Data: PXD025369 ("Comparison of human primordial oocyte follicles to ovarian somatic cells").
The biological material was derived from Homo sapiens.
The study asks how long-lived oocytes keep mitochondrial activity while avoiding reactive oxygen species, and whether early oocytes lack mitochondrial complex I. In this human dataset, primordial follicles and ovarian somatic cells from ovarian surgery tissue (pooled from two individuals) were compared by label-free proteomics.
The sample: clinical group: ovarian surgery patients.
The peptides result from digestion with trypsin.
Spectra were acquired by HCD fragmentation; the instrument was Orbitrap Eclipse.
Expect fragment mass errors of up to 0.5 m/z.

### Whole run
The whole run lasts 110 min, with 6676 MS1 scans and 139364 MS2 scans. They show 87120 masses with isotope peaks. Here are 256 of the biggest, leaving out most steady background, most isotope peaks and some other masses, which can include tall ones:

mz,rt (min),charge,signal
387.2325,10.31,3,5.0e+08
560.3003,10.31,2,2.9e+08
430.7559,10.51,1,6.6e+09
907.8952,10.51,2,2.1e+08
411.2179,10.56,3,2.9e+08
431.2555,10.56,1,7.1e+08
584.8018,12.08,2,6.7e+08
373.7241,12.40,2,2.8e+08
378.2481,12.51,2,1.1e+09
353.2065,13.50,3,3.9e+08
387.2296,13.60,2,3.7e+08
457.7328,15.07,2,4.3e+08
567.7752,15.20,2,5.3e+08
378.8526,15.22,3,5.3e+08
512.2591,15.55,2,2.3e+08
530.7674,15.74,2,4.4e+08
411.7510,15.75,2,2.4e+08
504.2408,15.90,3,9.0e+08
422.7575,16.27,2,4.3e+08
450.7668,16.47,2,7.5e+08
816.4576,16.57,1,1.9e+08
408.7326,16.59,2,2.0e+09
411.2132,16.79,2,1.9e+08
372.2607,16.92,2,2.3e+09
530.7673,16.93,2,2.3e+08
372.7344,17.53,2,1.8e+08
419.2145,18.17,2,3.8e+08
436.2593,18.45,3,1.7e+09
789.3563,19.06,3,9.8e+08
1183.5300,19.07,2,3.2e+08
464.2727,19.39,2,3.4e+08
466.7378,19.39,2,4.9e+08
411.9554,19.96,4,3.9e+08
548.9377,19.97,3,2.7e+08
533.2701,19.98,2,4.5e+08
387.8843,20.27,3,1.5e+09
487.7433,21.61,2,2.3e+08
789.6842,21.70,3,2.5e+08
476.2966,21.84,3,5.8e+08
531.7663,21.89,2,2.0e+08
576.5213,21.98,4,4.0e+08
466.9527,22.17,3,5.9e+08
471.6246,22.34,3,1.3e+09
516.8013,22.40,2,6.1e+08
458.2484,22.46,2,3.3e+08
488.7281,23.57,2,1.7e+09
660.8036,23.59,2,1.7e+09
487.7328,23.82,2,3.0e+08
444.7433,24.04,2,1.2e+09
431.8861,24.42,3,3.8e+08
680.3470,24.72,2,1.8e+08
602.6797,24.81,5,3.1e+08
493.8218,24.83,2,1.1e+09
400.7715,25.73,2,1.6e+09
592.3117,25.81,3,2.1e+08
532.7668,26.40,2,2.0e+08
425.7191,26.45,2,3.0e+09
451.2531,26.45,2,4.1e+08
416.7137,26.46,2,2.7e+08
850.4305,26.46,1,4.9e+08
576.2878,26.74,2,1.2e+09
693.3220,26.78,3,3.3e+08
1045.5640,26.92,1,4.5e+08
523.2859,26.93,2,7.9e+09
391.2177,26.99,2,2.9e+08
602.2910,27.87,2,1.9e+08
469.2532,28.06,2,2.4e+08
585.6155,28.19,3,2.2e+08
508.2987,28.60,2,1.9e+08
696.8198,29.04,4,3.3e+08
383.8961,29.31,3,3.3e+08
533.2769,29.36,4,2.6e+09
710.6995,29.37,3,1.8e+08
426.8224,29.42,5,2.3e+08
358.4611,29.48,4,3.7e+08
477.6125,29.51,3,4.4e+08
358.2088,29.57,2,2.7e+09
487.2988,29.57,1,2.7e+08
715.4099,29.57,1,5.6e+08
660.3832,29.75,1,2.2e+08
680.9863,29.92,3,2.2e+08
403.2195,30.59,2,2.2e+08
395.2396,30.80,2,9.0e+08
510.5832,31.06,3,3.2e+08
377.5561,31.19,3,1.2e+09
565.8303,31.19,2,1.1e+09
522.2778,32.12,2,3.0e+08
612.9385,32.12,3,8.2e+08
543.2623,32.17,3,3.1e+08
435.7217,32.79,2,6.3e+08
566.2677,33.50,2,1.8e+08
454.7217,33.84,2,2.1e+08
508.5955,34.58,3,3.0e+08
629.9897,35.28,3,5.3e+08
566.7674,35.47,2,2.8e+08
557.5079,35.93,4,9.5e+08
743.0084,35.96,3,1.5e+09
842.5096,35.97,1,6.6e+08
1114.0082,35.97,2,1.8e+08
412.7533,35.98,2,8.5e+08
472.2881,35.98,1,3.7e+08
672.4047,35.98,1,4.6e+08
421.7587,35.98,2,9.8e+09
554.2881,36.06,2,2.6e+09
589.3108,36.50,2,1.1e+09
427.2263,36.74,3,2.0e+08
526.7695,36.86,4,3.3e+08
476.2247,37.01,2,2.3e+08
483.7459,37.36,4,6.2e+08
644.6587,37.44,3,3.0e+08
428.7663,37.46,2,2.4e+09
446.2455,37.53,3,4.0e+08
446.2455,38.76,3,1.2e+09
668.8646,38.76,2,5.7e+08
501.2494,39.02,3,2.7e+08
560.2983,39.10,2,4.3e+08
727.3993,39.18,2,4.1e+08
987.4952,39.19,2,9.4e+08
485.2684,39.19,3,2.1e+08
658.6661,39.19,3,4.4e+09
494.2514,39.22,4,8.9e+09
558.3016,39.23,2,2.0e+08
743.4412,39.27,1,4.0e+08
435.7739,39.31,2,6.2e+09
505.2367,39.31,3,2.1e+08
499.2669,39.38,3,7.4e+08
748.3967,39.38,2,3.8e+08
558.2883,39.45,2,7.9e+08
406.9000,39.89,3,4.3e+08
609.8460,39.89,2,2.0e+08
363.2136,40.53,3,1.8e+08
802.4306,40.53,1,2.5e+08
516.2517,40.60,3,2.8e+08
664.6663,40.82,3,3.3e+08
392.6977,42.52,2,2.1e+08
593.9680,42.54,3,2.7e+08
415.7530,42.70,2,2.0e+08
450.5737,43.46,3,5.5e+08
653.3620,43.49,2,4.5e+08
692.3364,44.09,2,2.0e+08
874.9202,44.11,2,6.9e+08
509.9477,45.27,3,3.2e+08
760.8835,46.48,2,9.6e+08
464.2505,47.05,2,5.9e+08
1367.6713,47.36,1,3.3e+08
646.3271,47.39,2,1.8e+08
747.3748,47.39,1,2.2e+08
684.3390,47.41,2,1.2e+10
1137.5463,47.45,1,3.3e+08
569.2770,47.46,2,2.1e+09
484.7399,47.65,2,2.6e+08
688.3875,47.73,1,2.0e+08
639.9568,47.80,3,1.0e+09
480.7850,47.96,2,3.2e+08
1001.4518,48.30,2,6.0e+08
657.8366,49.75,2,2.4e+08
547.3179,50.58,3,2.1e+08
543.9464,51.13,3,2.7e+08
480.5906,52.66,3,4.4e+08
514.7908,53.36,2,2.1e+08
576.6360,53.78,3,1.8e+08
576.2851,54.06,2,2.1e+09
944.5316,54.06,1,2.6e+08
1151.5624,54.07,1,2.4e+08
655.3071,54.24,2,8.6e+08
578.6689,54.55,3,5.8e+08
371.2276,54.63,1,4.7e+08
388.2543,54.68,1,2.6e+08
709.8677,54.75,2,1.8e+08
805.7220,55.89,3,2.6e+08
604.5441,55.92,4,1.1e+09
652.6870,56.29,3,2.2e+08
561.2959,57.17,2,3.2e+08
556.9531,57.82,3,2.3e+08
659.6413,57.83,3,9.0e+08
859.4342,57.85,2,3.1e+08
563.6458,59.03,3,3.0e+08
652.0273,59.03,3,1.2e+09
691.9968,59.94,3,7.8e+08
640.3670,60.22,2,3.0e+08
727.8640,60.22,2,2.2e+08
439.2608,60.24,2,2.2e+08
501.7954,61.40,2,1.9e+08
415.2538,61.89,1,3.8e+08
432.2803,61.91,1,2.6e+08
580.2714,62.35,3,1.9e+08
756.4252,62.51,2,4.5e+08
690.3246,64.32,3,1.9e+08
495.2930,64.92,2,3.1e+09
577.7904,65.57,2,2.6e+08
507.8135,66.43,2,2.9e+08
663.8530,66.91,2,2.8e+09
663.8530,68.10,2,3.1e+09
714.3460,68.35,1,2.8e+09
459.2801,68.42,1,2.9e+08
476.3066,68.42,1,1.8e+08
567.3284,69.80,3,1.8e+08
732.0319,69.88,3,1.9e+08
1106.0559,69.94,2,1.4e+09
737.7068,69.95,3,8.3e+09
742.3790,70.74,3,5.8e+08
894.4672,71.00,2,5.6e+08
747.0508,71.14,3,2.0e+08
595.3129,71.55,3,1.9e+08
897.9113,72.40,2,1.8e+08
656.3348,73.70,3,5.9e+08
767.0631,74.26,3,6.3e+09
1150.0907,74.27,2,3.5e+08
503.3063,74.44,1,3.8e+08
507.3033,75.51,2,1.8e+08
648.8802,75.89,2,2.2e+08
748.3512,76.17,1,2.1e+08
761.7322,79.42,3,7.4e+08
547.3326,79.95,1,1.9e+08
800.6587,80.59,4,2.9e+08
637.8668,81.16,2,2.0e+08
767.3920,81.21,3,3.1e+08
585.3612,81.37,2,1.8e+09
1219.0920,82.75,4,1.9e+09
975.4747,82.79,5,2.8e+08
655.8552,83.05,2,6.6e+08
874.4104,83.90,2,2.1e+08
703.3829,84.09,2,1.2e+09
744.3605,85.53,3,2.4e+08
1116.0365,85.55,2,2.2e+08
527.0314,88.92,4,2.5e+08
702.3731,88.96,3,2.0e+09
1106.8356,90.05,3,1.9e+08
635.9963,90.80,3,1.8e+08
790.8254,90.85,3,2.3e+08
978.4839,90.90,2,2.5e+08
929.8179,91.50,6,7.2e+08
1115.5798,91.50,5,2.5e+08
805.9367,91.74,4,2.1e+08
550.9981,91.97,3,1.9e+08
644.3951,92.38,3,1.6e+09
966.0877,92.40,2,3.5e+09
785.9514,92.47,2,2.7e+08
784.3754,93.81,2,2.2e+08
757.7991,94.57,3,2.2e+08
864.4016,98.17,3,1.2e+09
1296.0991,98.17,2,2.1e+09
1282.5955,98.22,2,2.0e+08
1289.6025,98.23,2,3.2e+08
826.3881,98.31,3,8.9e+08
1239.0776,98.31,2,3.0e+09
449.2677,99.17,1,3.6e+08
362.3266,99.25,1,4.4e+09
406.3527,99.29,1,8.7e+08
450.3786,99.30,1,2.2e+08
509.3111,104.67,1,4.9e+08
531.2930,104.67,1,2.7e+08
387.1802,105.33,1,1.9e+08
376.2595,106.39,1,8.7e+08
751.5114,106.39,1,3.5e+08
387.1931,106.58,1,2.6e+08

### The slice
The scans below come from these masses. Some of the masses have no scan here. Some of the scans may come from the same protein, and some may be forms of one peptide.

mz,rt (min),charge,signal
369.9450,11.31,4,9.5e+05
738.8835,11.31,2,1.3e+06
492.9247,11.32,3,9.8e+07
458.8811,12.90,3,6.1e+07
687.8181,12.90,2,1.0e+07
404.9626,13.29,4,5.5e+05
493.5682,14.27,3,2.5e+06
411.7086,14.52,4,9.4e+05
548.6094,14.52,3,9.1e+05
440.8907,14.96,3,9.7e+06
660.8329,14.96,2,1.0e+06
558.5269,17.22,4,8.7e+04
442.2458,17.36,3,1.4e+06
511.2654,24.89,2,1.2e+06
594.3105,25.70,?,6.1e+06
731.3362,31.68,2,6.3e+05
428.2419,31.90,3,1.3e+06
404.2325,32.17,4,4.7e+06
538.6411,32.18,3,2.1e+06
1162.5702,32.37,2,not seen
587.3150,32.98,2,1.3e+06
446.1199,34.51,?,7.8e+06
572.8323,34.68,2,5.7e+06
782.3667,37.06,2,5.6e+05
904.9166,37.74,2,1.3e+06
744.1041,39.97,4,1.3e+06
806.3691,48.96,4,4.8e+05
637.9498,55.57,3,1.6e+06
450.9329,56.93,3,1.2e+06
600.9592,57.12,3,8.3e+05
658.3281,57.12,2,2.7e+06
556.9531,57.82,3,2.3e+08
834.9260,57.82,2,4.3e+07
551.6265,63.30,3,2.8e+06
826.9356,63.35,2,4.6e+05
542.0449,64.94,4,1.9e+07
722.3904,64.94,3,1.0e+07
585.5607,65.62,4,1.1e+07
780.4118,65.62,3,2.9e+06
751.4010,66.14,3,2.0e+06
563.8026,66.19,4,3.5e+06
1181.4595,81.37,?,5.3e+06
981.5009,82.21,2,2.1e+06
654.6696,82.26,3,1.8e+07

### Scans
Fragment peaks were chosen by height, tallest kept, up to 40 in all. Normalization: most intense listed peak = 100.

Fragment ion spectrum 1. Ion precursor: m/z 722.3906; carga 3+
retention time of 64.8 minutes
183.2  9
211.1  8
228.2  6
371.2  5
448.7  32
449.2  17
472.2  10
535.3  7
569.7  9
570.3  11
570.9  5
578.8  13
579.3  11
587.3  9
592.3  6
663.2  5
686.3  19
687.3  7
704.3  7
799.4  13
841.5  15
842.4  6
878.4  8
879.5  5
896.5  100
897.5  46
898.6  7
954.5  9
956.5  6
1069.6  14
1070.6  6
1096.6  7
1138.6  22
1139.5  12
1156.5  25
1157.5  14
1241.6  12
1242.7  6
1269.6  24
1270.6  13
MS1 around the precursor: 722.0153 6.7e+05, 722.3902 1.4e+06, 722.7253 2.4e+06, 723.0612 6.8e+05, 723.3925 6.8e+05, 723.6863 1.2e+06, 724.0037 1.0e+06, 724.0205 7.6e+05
Ions assigned: 371.2: y3, 472.2: y4, 587.3: y5, 686.3: y6, 799.4: y7, 896.5: y8, 448.7: y8(2+), 1096.6: y10, 228.2: b2, 841.5: b7, 954.5: b8, 1069.6: b9, 535.3: b9(2+), 1156.5: b10, 578.8: b10(2+), 1269.6: b11, 878.4: y8-18, 211.1: b2-17, 1138.6: b10-18, 569.7: b10-18(2+), 687.3: y6 iso1, 842.4: b7 iso1, 897.5: y8 iso1, 1070.6: b9 iso1, 1139.5: b10-18 iso1, 1157.5: b10 iso1, 1270.6: b11 iso1
Suggested sequence: LNLRETNLDSLPLVDTHSK
Certainty: 99%
Also possible: -

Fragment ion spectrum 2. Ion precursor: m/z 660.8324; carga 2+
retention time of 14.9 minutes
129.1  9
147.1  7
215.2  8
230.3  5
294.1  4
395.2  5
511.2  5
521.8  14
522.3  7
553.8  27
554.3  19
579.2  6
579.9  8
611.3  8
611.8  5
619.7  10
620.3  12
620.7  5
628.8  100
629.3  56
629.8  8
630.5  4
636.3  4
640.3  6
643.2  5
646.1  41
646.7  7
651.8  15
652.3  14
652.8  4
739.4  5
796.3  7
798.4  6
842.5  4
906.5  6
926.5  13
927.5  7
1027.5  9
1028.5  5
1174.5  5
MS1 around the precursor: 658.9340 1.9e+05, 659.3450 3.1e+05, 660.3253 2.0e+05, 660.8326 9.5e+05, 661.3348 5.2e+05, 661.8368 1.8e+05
Ions assigned: 147.1: y1, 294.1: y2, 395.2: y3, 636.3: y5, 906.5: y7, 553.8: y9(2+), 611.3: y10(2+), 215.2: b2, 798.4: b7, 926.5: b8, 1027.5: b9, 1174.5: b10, 129.1: y1-18, 511.2: b5-18, 651.8: prec-18(2+), 927.5: b8 iso1, 1028.5: b9 iso1
Suggested sequence: VDAENRLQTM[Oxidation]K
Certainty: 99%
Also possible: -

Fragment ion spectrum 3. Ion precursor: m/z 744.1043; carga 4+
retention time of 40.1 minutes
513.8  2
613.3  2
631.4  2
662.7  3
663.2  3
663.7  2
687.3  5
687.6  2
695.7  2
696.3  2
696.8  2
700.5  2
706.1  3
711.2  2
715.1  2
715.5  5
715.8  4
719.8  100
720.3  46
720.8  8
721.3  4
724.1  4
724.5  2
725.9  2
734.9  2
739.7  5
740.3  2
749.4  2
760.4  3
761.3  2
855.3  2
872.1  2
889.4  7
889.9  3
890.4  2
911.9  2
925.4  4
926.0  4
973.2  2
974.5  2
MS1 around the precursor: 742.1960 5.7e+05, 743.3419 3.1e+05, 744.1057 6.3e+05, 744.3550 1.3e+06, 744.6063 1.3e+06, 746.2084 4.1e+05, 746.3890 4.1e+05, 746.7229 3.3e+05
Ions assigned: 760.4: y6, 889.4: y7, 974.5: b18(2+), 889.9: b17-98(2+), 925.4: b18-98(2+), 719.8: prec-98(4+)
Suggested sequence: LDNARQSAERNS[Phospho]NLVGAAHEELQQSR
Certainty: 45%
Also possible: LDNARQS[Phospho]AERNSNLVGAAHEELQQSR 30%
These differ only in where the modification sits.

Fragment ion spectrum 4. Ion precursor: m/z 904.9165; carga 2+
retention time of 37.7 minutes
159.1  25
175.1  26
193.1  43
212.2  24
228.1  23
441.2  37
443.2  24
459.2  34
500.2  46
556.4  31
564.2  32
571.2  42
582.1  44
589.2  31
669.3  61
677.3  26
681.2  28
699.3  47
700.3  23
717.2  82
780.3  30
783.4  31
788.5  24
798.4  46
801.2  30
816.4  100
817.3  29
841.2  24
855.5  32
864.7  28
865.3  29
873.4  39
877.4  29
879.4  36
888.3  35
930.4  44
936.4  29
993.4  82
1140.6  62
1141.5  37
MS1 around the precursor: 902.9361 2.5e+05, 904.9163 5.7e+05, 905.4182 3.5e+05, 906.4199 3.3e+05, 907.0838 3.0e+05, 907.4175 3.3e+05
Ions assigned: 193.1: y2, 582.1: y7, 669.3: y8, 879.4: y10, 936.4: y11, 993.4: y12, 159.1: b2, 589.2: b8, 717.2: b9, 816.4: b10, 873.4: b11, 930.4: b12, 1140.6: b14, 175.1: y2-18, 212.2: b3-18, 443.2: b6-18, 500.2: b7-18, 571.2: b8-18, 699.3: b9-18, 798.4: b10-18, 788.5: a10, 817.3: b10 iso1, 1141.5: b14 iso1
Suggested sequence: ASASGSGAQVGGPISSGSSASS
Certainty: 90%
Also possible: -

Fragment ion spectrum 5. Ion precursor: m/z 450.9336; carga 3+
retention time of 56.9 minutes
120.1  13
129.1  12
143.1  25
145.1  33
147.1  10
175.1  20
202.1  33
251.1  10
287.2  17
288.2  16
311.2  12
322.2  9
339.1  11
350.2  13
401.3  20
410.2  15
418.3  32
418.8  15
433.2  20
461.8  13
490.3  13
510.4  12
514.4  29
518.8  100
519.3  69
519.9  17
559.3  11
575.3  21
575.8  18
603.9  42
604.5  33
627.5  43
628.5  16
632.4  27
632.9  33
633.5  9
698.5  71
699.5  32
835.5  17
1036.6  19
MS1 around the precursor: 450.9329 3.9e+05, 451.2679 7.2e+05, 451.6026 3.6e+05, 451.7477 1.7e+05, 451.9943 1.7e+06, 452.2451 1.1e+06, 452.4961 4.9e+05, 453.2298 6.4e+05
Ions assigned: 175.1: y1, 288.2: y2, 401.3: y3, 514.4: y4, 627.5: y5, 698.5: y6, 835.5: y7, 418.3: y7(2+), 461.8: y8(2+), 490.3: y9(2+), 1036.6: y10, 518.8: y10(2+), 575.3: y11(2+), 603.9: y12(2+), 632.9: y13(2+), 145.1: b2, 202.1: b3, 287.2: a4, 628.5: y5 iso1, 699.5: y6 iso1
Suggested sequence: SGGLGGSHALLLLR
Certainty: 99%
Also possible: -

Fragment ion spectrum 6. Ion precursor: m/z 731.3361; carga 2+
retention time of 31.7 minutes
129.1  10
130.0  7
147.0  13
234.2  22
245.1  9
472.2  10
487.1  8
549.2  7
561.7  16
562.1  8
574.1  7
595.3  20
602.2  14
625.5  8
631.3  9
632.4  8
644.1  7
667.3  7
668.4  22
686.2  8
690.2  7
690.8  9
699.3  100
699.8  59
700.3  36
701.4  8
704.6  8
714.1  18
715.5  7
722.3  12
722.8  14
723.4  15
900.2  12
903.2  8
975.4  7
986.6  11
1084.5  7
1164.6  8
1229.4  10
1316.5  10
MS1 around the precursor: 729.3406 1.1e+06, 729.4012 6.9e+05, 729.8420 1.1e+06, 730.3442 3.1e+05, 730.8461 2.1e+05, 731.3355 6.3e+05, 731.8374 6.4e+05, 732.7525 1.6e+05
Ions assigned: 147.0: y1, 234.2: y2, 631.3: y5, 975.4: y8, 561.7: y9(2+), 487.1: b4, 602.2: b5, 129.1: y1-18, 699.3: b6-17, 574.1: a5, 722.3: prec-18(2+)
Suggested sequence: [Gln->pyro-Glu]-QIDM[Oxidation]DNDRQLSK
Certainty: 99%
Also possible: -

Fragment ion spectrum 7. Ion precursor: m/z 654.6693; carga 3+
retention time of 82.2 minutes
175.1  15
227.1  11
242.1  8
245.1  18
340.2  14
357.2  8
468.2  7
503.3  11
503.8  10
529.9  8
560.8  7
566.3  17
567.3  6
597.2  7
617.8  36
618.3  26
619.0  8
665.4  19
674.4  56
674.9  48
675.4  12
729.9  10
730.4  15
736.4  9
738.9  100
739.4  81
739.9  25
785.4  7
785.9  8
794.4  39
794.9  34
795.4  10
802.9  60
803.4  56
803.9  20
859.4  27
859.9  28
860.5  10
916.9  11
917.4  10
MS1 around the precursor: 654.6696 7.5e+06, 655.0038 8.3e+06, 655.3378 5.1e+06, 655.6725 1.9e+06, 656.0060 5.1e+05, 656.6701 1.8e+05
Ions assigned: 175.1: y1, 566.3: y4, 665.4: y5, 736.4: y6, 503.3: y8(2+), 560.8: y9(2+), 617.8: y10(2+), 674.4: y11(2+), 738.9: y12(2+), 802.9: y13(2+), 859.9: y14(2+), 916.9: y15(2+), 245.1: b2, 729.9: y12-18(2+), 227.1: b2-18, 340.2: b3-18, 468.2: b4-18, 597.2: b5-18, 567.3: y4 iso1
Suggested sequence: EDLQELNDRLAVYIDR
Certainty: 99%
Also possible: -

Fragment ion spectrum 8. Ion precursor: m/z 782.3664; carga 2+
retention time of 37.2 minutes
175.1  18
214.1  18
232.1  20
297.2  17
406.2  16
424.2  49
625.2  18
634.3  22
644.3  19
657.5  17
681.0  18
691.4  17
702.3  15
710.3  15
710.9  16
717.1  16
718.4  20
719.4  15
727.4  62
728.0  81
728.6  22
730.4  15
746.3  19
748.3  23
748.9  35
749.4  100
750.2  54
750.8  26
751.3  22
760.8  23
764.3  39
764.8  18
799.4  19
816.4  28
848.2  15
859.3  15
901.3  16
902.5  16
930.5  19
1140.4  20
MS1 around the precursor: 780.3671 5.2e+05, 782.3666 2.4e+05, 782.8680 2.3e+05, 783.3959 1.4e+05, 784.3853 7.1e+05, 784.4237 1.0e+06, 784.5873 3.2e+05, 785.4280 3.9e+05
Against scan 4, this peptide measures about 245.10 Da lighter. Recurring here: scan 4's b10, b12 and b14. Shifted by that mass: that scan's y8 to 424.2 (y5 here), y10 to 634.3 (y7 here), y11 to 691.4 (y8 here), y12 to 748.3 (y9 here).
Ions assigned: 424.2: y5, 634.3: y7, 691.4: y8, 748.3: y9, 816.4: b10, 930.5: b12, 1140.4: b14, 175.1: y2-18, 232.1: y3-18, 406.2: y5-18, 730.4: y9-18, 799.4: b10-17
Suggested sequence: ASASGSGAQVGGPISSGSS
Certainty: 90%
Also possible: -

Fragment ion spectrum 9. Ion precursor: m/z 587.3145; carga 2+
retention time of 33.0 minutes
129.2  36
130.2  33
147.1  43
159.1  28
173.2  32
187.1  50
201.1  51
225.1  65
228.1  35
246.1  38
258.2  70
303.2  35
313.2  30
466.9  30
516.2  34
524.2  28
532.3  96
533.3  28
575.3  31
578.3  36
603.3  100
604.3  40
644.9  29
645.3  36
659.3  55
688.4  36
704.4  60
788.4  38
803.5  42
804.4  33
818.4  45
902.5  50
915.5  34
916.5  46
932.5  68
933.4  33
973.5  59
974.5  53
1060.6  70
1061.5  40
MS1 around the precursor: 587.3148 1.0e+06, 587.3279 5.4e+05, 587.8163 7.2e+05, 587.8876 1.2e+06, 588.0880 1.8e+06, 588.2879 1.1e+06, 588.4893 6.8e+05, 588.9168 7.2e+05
Ions assigned: 659.3: y6, 788.4: y7, 902.5: y8, 973.5: y9, 1060.6: y10, 201.1: b2, 173.2: a2, 578.3: prec-18(2+), 1061.5: y10 iso1
Suggested sequence: ISANENSLAVR
Certainty: 90%
Also possible: -

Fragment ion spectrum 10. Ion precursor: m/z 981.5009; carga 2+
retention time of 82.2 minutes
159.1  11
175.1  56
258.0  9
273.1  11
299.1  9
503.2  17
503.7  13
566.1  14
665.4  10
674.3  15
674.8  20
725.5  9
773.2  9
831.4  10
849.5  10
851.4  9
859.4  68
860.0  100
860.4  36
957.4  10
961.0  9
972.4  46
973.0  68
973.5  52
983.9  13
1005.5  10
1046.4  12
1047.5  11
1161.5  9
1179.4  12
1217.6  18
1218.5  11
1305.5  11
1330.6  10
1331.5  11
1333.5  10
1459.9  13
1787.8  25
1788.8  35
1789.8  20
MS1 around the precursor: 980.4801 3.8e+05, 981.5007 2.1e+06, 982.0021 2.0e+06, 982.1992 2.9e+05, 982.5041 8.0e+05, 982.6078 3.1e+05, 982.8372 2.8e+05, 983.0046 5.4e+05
The same neutral mass as scan 7, at another charge and at about the same time. Shared peaks include scan 7's y1, y4, y5, y8(2+) and y11(2+).
Ions assigned: 175.1: y1, 566.1: y4, 665.4: y5, 849.5: y7, 1005.5: y8, 503.2: y8(2+), 674.8: y11(2+), 859.4: y14(2+), 957.4: b8, 1787.8: b15, 273.1: y2-17, 831.4: y7-18, 1217.6: y10-17, 1330.6: y11-17, 972.4: prec-18(2+), 1218.5: y10-17 iso1
Suggested sequence: EDLQELNDRLAVYIDR
Certainty: 90%
Also possible: -

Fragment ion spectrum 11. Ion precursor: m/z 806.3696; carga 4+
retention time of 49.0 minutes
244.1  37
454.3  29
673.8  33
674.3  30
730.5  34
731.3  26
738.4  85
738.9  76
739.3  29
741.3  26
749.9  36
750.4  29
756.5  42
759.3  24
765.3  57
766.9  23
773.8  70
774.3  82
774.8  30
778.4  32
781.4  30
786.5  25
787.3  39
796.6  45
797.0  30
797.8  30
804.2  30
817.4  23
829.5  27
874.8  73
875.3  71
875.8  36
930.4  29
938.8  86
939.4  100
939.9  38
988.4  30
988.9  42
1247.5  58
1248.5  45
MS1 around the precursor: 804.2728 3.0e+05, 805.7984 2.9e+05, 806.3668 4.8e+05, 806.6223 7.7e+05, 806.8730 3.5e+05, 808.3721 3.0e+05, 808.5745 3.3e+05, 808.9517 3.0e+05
Ions assigned: 244.1: y2, 454.3: y4, 730.5: y6, 829.5: y7, 1247.5: y11, 773.8: b13(2+), 817.4: b14(2+), 875.3: b15(2+), 988.9: b17(2+), 765.3: b20(3+), 786.5: y14-18(2+), 673.8: b11(2+) or y12(2+), 930.4: y8 or b7, 938.8: b16(2+) or y17(2+), 1248.5: y11 iso1
Suggested sequence: RTREEEEDSTIEASDQVSDDTVEM[Oxidation]PLPK
Certainty: 99%
Also possible: -

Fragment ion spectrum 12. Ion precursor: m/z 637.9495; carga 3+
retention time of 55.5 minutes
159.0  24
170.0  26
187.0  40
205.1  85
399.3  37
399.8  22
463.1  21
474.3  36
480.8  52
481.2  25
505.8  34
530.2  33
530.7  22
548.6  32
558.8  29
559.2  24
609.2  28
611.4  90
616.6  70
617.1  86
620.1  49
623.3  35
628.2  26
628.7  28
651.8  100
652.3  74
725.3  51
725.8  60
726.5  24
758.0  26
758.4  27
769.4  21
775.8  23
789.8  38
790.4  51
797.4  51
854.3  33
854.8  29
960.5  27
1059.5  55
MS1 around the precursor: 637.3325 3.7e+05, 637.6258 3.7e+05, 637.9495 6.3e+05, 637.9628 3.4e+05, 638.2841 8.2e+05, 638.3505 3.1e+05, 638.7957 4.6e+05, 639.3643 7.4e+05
Ions assigned: 205.1: y2, 463.1: y4, 769.4: y13(2+), 474.3: b4, 611.4: b5, 797.4: b6, 399.3: b6(2+), 960.5: b7, 480.8: b7(2+), 1059.5: b8, 530.2: b8(2+), 558.8: b9(2+), 623.3: b10(2+), 651.8: b11(2+), 725.8: b12(2+), 789.8: b13(2+), 854.3: b14(2+), 159.0: Imm-W
Suggested sequence: RAFVHWYVGEGM[Oxidation]EEGE
Certainty: 99%
Also possible: -

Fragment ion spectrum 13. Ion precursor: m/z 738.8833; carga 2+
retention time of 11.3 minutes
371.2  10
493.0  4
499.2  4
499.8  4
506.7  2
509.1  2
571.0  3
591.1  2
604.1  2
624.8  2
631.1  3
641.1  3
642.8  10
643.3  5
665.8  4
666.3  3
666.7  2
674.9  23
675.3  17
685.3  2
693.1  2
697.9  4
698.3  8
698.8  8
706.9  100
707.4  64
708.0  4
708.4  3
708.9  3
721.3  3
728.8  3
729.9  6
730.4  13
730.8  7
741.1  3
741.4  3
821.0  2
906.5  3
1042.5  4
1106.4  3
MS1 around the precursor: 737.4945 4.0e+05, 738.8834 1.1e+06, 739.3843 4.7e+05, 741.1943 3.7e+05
Ions assigned: 906.5: y7, 1106.4: y9, 371.2: b3, 571.0: b5, 685.3: b6, 729.9: prec-18(2+)
Suggested sequence: RVDAENRLQTM[Oxidation]K
Certainty: 90%
Also possible: -

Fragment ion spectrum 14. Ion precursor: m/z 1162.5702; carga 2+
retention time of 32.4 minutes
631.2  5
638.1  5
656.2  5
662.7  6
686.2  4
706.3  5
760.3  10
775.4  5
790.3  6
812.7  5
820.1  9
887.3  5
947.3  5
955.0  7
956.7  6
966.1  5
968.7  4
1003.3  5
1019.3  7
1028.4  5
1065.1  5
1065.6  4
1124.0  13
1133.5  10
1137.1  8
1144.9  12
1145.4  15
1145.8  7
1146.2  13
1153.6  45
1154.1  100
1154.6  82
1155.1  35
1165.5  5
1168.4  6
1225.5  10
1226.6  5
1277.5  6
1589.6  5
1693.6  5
Ions assigned: 631.2: y5, 760.3: y6, 1168.4: y10, 1225.5: y11, 662.7: y12(2+), 820.1: y15(2+), 955.0: y17(2+), 686.2: b6, 887.3: b8, 1693.6: b16, 1153.6: prec-18(2+), 1226.6: y11 iso1
Suggested sequence: QSAERNSNLVGAAHEELQQSR
Certainty: 90%
Also possible: -

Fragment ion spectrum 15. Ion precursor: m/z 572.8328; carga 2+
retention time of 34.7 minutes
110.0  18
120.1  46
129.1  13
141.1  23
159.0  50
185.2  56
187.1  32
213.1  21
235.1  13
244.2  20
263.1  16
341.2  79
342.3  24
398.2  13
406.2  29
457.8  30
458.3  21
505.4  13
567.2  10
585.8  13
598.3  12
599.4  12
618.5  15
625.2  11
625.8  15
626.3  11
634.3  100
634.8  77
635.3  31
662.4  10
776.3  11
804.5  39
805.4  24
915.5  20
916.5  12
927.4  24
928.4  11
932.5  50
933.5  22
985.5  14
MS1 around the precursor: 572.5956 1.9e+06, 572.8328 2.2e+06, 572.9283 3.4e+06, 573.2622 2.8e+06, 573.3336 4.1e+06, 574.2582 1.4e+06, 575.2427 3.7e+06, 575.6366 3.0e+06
Ions assigned: 406.2: y4, 505.4: y5, 618.5: y6, 804.5: y8, 932.5: y9, 213.1: b2, 341.2: b3, 398.2: b4, 129.1: y1-18, 244.2: y5-18(2+), 915.5: y9-17, 185.2: a2, 805.4: y8 iso1, 916.5: y9-17 iso1, 933.5: y9 iso1
Suggested sequence: LVQGELVTASK
Certainty: 99%
Also possible: -

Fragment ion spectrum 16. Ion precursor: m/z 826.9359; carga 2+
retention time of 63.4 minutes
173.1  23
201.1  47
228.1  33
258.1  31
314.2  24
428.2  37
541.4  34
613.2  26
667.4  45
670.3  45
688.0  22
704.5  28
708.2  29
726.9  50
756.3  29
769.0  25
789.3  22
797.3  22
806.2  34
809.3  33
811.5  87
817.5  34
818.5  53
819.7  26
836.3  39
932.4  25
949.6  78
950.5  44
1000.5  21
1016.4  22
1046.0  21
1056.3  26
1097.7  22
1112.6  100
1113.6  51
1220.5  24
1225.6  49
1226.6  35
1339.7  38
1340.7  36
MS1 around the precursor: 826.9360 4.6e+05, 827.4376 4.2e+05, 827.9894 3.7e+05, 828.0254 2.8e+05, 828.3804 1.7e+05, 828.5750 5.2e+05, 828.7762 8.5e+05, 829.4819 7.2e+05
Ions assigned: 708.2: y5, 836.3: y6, 949.6: y7, 1112.6: y8, 1225.6: y9, 613.2: y9(2+), 1339.7: y10, 670.3: y10(2+), 726.9: y11(2+), 201.1: b2, 314.2: b3, 428.2: b4, 541.4: b5, 704.5: b6, 817.5: b7, 173.1: a2, 950.5: y7 iso1, 1113.6: y8 iso1, 1226.6: y9 iso1, 1340.7: y10 iso1
Suggested sequence: AEINLYLQREFEK
Certainty: 99%
Also possible: -

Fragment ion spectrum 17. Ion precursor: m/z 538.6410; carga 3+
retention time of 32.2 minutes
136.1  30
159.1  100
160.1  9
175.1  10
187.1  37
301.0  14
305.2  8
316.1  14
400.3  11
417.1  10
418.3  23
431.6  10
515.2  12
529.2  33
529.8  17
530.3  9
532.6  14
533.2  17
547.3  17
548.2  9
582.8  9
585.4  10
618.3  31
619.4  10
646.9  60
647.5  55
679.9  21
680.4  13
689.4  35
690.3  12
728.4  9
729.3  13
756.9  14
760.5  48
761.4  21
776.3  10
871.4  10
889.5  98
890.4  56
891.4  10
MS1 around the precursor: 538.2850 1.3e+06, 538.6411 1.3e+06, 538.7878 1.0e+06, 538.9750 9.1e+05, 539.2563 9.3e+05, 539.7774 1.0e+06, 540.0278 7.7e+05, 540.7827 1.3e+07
Ions assigned: 175.1: y1, 400.3: y7(2+), 515.2: y9(2+), 679.9: y12(2+), 585.4: b5, 529.2: b10(2+)
Suggested sequence: VRSLETENAGLRLR
Certainty: 90%
Also possible: -

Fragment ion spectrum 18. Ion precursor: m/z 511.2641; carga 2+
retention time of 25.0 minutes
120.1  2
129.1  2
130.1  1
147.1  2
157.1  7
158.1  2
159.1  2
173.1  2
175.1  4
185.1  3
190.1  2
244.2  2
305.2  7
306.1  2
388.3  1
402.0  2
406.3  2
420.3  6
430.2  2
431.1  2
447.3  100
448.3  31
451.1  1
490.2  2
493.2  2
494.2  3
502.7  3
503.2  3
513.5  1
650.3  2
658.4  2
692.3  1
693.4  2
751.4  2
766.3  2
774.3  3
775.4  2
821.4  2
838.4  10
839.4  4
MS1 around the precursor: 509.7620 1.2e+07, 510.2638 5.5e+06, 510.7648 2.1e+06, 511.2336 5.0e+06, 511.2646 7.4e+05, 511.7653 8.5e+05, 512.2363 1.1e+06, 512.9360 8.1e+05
Ions assigned: none
Suggested sequence: no reliable match

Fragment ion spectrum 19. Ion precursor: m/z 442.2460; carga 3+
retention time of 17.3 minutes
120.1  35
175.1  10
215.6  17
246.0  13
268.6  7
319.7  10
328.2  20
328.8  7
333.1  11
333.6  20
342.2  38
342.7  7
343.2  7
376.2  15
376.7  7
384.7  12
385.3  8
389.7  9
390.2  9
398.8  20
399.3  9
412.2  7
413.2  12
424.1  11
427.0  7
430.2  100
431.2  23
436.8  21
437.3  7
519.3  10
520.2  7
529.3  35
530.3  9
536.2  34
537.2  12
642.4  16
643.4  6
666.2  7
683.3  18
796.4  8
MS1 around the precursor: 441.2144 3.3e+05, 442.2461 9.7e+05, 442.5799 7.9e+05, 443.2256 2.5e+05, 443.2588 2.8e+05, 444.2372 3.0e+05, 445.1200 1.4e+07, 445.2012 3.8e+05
Ions assigned: 175.1: y1, 333.1: y3, 430.2: y4, 215.6: y4(2+), 529.3: y5, 642.4: y6, 536.2: b4, 268.6: b4(2+), 683.3: b5, 342.2: b5(2+), 796.4: b6, 398.8: b6(2+), 412.2: y4-18, 413.2: y4-17, 519.3: b4-17, 389.7: b6-18(2+), 120.1: Imm-F, 431.2: y4 iso1, 530.3: y5 iso1, 537.2: b4 iso1, 643.4: y6 iso1
Suggested sequence: QNRHFIVPASR
Certainty: 99%
Also possible: -

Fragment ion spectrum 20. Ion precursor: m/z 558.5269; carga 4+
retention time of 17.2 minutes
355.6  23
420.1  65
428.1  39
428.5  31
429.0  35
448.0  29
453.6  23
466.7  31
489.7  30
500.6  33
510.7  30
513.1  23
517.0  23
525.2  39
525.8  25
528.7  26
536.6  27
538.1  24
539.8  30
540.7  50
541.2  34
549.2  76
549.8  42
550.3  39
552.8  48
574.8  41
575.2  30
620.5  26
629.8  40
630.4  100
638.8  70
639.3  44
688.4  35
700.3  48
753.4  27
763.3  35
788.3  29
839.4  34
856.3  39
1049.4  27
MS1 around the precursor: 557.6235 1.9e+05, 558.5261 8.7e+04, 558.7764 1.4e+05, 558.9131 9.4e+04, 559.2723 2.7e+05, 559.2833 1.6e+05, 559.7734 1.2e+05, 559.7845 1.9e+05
Ions assigned: 763.3: y7, 1049.4: y10, 525.2: y10(2+), 574.8: y11(2+), 638.8: y12(2+), 688.4: y13(2+), 856.3: b7
Suggested sequence: QHLSNM[Oxidation]EVQVASQSSQRTGK
Certainty: 90%
Also possible: -

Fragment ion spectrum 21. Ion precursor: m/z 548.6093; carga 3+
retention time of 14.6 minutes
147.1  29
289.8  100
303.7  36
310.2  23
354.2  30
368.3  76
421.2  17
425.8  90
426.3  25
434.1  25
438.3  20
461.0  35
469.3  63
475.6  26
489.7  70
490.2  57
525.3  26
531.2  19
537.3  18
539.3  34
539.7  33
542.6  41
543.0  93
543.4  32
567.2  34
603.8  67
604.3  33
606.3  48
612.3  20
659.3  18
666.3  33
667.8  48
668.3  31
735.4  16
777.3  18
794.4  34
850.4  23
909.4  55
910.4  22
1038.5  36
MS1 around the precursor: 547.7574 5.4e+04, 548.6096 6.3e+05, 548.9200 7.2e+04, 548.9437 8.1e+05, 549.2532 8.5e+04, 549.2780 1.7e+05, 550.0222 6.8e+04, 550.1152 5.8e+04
Ions assigned: 147.1: y1, 310.2: y2, 438.3: y3, 567.2: y4, 666.3: y5, 794.4: y6, 909.4: y7, 1038.5: y8, 469.3: b4, 606.3: b5, 303.7: b5(2+), 735.4: b6, 368.3: b6(2+), 850.4: b7, 425.8: b7(2+), 489.7: b8(2+), 539.3: b9(2+), 603.8: b10(2+), 667.8: b11(2+), 421.2: y3-17, 777.3: y6-17, 659.3: b11-17(2+) or b11-18(2+), 542.6: prec-18(3+), 910.4: y7 iso1
Suggested sequence: LRAQHEDQVEQYK
Certainty: 99%
Also possible: -

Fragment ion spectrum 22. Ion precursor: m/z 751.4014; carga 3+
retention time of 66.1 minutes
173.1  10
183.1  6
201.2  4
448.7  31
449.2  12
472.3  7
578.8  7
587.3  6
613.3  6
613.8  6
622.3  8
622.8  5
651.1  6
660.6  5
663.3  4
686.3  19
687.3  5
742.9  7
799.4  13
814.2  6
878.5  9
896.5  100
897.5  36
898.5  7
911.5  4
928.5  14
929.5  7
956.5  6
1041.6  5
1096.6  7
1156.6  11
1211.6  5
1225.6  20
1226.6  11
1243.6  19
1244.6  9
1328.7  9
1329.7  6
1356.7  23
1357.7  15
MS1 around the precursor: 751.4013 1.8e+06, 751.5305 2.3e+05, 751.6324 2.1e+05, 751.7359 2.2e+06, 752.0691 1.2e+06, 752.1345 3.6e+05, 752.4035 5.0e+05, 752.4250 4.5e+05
Relative to scan 1, the neutral mass is about 87.03 Da heavier. Recurring here: that scan's y4, y5, y6, y7, y8, y8(2+) and y10. Moved by the same mass, divided by the ion's charge: that scan's b7 to 928.5 (b8 here), b8 to 1041.6 (b9 here), b9 to 1156.6 (b10 here), b9(2+) to 578.8 (b10(2+) here), b10 to 1243.6 (b11 here).
Ions assigned: 472.3: y4, 587.3: y5, 686.3: y6, 799.4: y7, 896.5: y8, 448.7: y8(2+), 1096.6: y10, 1211.6: y11, 201.2: b2, 928.5: b8, 1041.6: b9, 1156.6: b10, 578.8: b10(2+), 1243.6: b11, 622.3: b11(2+), 1356.7: b12, 878.5: y8-18, 183.1: b2-18, 911.5: b8-17, 1225.6: b11-18, 613.3: b11-18(2+), 173.1: a2, 1328.7: a12, 687.3: y6 iso1, 897.5: y8 iso1, 929.5: b8 iso1, 1226.6: b11-18 iso1, 1244.6: b11 iso1, 1357.7: b12 iso1
Suggested sequence: SLNLRETNLDSLPLVDTHSK
Certainty: 99%
Also possible: -

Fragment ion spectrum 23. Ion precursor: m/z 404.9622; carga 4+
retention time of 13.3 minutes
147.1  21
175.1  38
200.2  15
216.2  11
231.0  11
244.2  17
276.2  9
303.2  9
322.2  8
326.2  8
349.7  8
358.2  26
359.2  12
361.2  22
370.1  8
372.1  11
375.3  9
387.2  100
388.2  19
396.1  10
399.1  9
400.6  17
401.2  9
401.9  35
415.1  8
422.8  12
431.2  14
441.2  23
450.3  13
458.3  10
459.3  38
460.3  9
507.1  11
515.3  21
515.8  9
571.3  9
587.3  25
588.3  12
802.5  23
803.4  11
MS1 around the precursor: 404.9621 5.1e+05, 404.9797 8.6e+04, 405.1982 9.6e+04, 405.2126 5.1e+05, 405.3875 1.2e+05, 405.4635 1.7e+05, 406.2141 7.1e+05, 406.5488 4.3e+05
Ions assigned: 147.1: y1, 303.2: y2, 450.3: y3, 587.3: y4, 802.5: y6, 401.9: y6(2+), 458.3: y7(2+), 515.3: y8(2+), 387.2: y9(3+), 244.2: b2, 358.2: b3, 459.3: b4, 216.2: a2, 431.2: a4, 400.6: prec-18(4+), 460.3: b4 iso1, 803.4: y6 iso1
Suggested sequence: RSNTENLSQHFRK
Certainty: 99%
Also possible: -

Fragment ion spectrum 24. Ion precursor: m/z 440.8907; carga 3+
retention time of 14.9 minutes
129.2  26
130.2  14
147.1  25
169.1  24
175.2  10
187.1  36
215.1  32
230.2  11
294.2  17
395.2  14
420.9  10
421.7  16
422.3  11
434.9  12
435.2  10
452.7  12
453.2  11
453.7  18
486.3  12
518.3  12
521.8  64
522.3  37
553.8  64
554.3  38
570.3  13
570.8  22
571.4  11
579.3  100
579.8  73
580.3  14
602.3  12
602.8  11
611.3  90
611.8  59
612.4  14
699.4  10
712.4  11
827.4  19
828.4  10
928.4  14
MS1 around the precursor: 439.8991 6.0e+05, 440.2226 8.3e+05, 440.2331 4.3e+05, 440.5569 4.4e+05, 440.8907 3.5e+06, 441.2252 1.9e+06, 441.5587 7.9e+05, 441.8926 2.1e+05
The same neutral mass as scan 2, in a different charge state and at about the same time. Recurring here: scan 2's b2, y1, y2, y3, y9(2+) and y10(2+).
Ions assigned: 147.1: y1, 294.2: y2, 395.2: y3, 453.7: y7(2+), 518.3: y8(2+), 553.8: y9(2+), 611.3: y10(2+), 215.1: b2, 129.2: y1-18, 187.1: a2, 435.2: prec-18(3+)
Suggested sequence: VDAENRLQTM[Oxidation]K
Certainty: 99%
Also possible: -

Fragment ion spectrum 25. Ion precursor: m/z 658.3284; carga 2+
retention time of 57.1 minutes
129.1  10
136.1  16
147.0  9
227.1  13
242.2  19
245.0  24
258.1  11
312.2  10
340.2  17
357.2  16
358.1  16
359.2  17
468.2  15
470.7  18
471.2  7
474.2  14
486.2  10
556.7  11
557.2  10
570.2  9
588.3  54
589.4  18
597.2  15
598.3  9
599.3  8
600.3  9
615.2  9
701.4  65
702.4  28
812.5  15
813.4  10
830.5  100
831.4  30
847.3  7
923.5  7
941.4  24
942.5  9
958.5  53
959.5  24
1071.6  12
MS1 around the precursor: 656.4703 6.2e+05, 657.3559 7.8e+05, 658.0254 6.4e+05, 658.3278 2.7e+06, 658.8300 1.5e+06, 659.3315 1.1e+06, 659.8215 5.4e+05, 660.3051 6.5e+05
Ions assigned: 359.2: y3, 474.2: y4, 588.3: y5, 701.4: y6, 830.5: y7, 958.5: y8, 1071.6: y9, 245.0: b2, 358.1: b3, 486.2: b4, 615.2: b5, 812.5: y7-18, 941.4: y8-17, 227.1: b2-18, 340.2: b3-18, 468.2: b4-18, 597.2: b5-18, 589.4: y5 iso1, 702.4: y6 iso1, 831.4: y7 iso1, 942.5: y8-17 iso1, 959.5: y8 iso1
Suggested sequence: EDLQELNDRLA
Certainty: 99%
Also possible: -

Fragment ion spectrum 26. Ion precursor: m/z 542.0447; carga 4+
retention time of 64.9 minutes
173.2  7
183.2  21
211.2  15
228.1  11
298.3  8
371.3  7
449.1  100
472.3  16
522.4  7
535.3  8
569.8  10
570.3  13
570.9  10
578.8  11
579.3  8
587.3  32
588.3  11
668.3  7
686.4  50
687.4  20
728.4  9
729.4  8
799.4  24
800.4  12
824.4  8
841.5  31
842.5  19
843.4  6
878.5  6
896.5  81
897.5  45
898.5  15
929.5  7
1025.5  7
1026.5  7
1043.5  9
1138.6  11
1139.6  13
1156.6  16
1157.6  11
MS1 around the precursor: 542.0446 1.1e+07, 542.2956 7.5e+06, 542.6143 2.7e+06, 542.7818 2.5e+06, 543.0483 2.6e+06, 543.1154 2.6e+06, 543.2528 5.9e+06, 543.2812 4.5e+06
Same neutral mass as scan 1, at another charge and at about the same time. Recurring here: scan 1's b10(2+), y3, y4, y5, y6, y7, y8 and y8(2+).
Ions assigned: 371.3: y3, 472.3: y4, 587.3: y5, 686.4: y6, 799.4: y7, 896.5: y8, 449.1: y8(2+), 1026.5: y18(2+), 228.1: b2, 841.5: b7, 535.3: b9(2+), 1156.6: b10, 578.8: b10(2+), 668.3: y6-18, 878.5: y8-18, 824.4: b7-17, 1138.6: b10-18, 1139.6: b10-17, 569.8: b10-18(2+), 588.3: y5 iso1, 687.4: y6 iso1, 800.4: y7 iso1, 842.5: b7 iso1, 897.5: y8 iso1, 1157.6: b10 iso1
Suggested sequence: LNLRETNLDSLPLVDTHSK
Certainty: 99%
Also possible: -

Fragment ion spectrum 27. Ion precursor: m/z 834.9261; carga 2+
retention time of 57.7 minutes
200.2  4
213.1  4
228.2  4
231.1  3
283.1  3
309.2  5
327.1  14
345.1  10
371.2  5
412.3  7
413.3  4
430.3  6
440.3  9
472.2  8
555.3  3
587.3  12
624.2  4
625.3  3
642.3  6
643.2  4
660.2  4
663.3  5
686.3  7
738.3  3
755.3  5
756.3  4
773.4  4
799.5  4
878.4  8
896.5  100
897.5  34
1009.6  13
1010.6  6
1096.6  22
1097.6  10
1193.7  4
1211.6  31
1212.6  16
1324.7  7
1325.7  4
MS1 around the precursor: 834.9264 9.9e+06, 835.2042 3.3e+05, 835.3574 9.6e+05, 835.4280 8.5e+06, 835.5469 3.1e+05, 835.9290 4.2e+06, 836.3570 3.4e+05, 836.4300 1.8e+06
Compared with scan 26, this peptide measures about 496.31 Da lighter. Recurring here: that scan's y3, y4, y5, y6, y7 and y8. Shifted by that mass: scan 26's b7 to 345.1 (b3 here), b10 to 660.2 (b6 here).
Ions assigned: 371.2: y3, 472.2: y4, 587.3: y5, 686.3: y6, 799.5: y7, 896.5: y8, 1009.6: y9, 1096.6: y10, 1211.6: y11, 1324.7: y12, 231.1: b2, 345.1: b3, 660.2: b6, 773.4: b7, 878.4: y8-18, 1193.7: y11-18, 213.1: b2-18, 327.1: b3-18, 440.3: b4-18, 555.3: b5-18, 642.3: b6-18, 755.3: b7-18, 430.3: a4, 897.5: y8 iso1, 1010.6: y9 iso1, 1097.6: y10 iso1, 1212.6: y11 iso1, 1325.7: y12 iso1
Suggested sequence: ETNLDSLPLVDTHSK
Certainty: 99%
Also possible: -

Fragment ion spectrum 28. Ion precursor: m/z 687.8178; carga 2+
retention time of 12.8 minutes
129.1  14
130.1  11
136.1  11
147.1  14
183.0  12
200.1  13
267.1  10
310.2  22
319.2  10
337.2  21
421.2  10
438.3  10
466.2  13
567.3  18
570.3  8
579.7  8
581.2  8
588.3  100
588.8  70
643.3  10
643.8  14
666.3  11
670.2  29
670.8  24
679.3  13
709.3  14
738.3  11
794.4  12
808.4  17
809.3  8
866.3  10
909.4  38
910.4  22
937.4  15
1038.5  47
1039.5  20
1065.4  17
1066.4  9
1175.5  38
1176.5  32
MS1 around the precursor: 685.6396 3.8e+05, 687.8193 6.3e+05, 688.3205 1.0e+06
Relative to scan 21, the neutral mass is about 269.19 Da lighter. The peaks in common include scan 21's y1, y2, y3, y4, y5, y6, y7 and y8. Shifted by that mass: that scan's b4 to 200.1 (b2 here), b5 to 337.2 (b3 here), b6 to 466.2 (b4 here), b7 to 581.2 (b5 here).
Ions assigned: 147.1: y1, 310.2: y2, 438.3: y3, 567.3: y4, 666.3: y5, 794.4: y6, 909.4: y7, 1038.5: y8, 1175.5: y9, 588.3: y9(2+), 200.1: b2, 337.2: b3, 466.2: b4, 581.2: b5, 709.3: b6, 808.4: b7, 937.4: b8, 1065.4: b9, 129.1: y1-18, 421.2: y3-17, 643.3: y10-18(2+), 183.0: b2-17, 319.2: b3-18, 136.1: Imm-Y, 809.3: b7 iso1, 910.4: y7 iso1, 1039.5: y8 iso1, 1066.4: b9 iso1, 1176.5: y9 iso1
Suggested sequence: AQHEDQVEQYK
Certainty: 99%
Also possible: -

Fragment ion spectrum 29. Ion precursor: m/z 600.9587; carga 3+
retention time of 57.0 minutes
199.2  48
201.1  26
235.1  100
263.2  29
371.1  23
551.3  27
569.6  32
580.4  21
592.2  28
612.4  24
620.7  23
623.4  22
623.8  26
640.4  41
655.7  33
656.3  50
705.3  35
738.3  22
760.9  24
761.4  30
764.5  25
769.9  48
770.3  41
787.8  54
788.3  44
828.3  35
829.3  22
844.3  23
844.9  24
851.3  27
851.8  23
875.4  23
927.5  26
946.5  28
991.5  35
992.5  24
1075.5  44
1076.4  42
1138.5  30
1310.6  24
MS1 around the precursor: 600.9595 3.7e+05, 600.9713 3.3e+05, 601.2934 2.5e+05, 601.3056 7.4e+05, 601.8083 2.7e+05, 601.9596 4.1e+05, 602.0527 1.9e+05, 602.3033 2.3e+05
Ions assigned: 580.4: y4, 828.3: y6, 991.5: y7, 1138.5: y8, 569.6: y8(2+), 620.7: y9(2+), 1310.6: y10, 656.3: y10(2+), 705.3: y11(2+), 769.9: y12(2+), 851.3: y13(2+), 263.2: b2, 760.9: y12-18(2+), 235.1: a2, 829.3: y6 iso1, 992.5: y7 iso1
Suggested sequence: VYEVATFYTM[Oxidation]YNRK
Certainty: 99%
Also possible: -

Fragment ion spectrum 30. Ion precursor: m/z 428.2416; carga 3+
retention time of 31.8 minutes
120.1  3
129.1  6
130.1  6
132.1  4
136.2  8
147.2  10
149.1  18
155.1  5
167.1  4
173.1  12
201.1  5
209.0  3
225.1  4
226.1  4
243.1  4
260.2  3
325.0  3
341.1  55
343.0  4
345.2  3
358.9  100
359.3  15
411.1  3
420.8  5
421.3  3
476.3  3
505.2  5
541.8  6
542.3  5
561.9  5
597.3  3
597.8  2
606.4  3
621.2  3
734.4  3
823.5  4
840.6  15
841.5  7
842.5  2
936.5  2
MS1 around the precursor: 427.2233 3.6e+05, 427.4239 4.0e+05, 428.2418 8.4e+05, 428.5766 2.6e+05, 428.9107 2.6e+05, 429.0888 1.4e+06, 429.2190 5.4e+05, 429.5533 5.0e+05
Ions assigned: 147.2: y1, 260.2: y2, 359.3: y3, 840.6: y7, 420.8: y7(2+), 541.8: y9(2+), 606.4: y10(2+), 201.1: b2, 129.1: y1-18, 130.1: y1-17, 823.5: y7-17, 173.1: a2, 841.5: y7 iso1
Suggested sequence: AENQPIRDVLK
Certainty: 90%
Also possible: -

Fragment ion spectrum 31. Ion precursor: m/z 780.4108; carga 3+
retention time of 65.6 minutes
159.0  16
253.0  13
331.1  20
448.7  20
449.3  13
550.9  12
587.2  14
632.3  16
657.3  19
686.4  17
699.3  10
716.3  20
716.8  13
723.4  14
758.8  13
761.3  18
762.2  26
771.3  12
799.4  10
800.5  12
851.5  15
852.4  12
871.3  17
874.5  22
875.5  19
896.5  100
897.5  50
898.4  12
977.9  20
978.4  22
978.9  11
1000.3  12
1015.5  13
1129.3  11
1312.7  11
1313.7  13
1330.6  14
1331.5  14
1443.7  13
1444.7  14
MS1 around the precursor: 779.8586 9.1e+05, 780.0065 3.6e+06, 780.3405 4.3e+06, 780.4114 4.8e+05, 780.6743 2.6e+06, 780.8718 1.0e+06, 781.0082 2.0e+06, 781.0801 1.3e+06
Against scan 22, this peptide measures about 87.03 Da heavier. Recurring here: that scan's y5, y6, y7, y8 and y8(2+). Moved by the same mass: that scan's b8 to 1015.5 (b9 here), b11 to 1330.6 (b12 here), b12 to 1443.7 (b13 here).
Ions assigned: 587.2: y5, 686.4: y6, 799.4: y7, 896.5: y8, 448.7: y8(2+), 800.5: b7, 1015.5: b9, 1330.6: b12, 1443.7: b13, 771.3: b14(2+), 1312.7: b12-18, 897.5: y8 iso1, 1331.5: b12 iso1, 1444.7: b13 iso1
Suggested sequence: SSLNLRETNLDSLPLVDTHSK
Certainty: 90%
Also possible: -

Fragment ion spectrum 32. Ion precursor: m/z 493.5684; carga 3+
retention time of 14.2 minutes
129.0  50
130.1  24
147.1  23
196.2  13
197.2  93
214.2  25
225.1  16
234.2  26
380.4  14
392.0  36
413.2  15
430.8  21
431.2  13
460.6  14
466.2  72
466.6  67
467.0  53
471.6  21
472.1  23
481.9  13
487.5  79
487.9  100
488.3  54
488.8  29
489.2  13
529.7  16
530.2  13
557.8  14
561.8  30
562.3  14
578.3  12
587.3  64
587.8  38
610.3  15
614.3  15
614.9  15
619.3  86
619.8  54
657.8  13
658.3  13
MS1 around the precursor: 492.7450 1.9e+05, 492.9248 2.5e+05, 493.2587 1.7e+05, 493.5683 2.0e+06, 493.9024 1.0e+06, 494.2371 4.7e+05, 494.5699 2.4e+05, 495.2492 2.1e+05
Relative to scan 6, the neutral mass is about 17.03 Da heavier. Shared peaks include scan 6's y1, y2 and y9(2+).
Ions assigned: 147.1: y1, 234.2: y2, 430.8: y7(2+), 561.8: y9(2+), 619.8: y10(2+), 129.0: y1-18, 225.1: b2-17, 557.8: b9-18(2+), 214.2: a2, 614.3: b10-18(2+) or y5-17, 487.9: prec-18(3+)
Suggested sequence: QIDM[Oxidation]DNDRQLSK
Certainty: 90%
Also possible: -

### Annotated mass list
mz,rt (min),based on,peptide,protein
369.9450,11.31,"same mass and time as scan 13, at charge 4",RVDAENRLQTM[Oxidation]K,LMNA
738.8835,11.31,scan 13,RVDAENRLQTM[Oxidation]K,LMNA
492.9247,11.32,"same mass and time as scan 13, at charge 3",RVDAENRLQTM[Oxidation]K,LMNA
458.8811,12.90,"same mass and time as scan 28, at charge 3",AQHEDQVEQYK,LMNA
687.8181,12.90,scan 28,AQHEDQVEQYK,LMNA
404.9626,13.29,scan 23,RSNTENLSQHFRK,LIMA1
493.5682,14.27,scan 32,QIDM[Oxidation]DNDRQLSK,FKBP7
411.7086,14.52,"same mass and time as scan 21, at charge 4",LRAQHEDQVEQYK,LMNA
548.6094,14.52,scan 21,LRAQHEDQVEQYK,LMNA
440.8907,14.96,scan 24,VDAENRLQTM[Oxidation]K,LMNA
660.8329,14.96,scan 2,VDAENRLQTM[Oxidation]K,LMNA
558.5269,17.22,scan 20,QHLSNM[Oxidation]EVQVASQSSQRTGK,TPR
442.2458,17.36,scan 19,QNRHFIVPASR,CENPV
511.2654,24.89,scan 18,unknown,-
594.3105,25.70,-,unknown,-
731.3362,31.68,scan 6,[Gln->pyro-Glu]-QIDM[Oxidation]DNDRQLSK,FKBP7
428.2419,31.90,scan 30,AENQPIRDVLK,LRPPRC
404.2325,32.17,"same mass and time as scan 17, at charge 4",VRSLETENAGLRLR,LMNA
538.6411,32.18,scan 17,VRSLETENAGLRLR,LMNA
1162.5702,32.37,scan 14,QSAERNSNLVGAAHEELQQSR,LMNA
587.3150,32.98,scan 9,ISANENSLAVR,LIMA1
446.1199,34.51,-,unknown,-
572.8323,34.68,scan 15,LVQGELVTASK,ADD1
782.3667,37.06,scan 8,ASASGSGAQVGGPISSGSS,LMNA
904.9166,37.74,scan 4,ASASGSGAQVGGPISSGSSASS,LMNA
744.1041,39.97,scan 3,LDNARQSAERNS[Phospho]NLVGAAHEELQQSR (only a guess),"LMNA, if the peptide is right"
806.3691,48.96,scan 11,RTREEEEDSTIEASDQVSDDTVEM[Oxidation]PLPK,TPR
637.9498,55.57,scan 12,RAFVHWYVGEGM[Oxidation]EEGE,TUBA1A (or a close relative)
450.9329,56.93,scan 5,SGGLGGSHALLLLR,LRPPRC
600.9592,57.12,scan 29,VYEVATFYTM[Oxidation]YNRK,NDUFV2
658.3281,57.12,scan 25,EDLQELNDRLA,LMNA
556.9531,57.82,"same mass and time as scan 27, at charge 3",ETNLDSLPLVDTHSK,VIM
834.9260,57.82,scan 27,ETNLDSLPLVDTHSK,VIM
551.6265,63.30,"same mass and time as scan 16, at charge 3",AEINLYLQREFEK,FKBP7
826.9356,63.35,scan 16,AEINLYLQREFEK,FKBP7
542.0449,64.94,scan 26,LNLRETNLDSLPLVDTHSK,VIM
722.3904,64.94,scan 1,LNLRETNLDSLPLVDTHSK,VIM
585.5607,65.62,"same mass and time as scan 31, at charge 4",SSLNLRETNLDSLPLVDTHSK,VIM
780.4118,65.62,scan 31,SSLNLRETNLDSLPLVDTHSK,VIM
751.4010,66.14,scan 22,SLNLRETNLDSLPLVDTHSK,VIM
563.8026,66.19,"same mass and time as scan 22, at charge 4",SLNLRETNLDSLPLVDTHSK,VIM
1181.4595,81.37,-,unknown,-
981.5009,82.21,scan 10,EDLQELNDRLAVYIDR,LMNA
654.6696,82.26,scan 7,EDLQELNDRLAVYIDR,LMNA

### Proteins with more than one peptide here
- Scans 1, 22, 26, 27 and 31: 4 peptides of Vimentin (VIM, P08670). These scans cover residues 419-439 of its 466 residues.
- Scans 2, 4, 7, 8, 10, 13, 14, 17, 21, 24, 25 and 28: 10 peptides of Prelamin-A/C (LMNA, P02545). These scans cover residues 33-62, 190-201, 248-260, 276-296 and 598-619 of its 664 residues. Scan 3 may belong here too.
- Scans 5 and 30: 2 peptides of Leucine-rich PPR motif-containing protein, mitochondrial (LRPPRC, P42704). These scans cover residues 115-128 and 673-683 of its 1394 residues.
- Scans 6, 16 and 32: 2 peptides of Peptidyl-prolyl cis-trans isomerase FKBP7 (FKBP7, Q9Y680). These scans cover residues 156-180 of its 222 residues.
- Scans 9 and 23: 2 peptides of LIM domain and actin-binding protein 1 (LIMA1, Q9UHB6). These scans cover residues 54-66 and 325-335 of its 759 residues.
- Scans 11 and 20: 2 peptides of Nucleoprotein TPR (TPR, P12270). These scans cover residues 906-925 and 1830-1857 of its 2363 residues.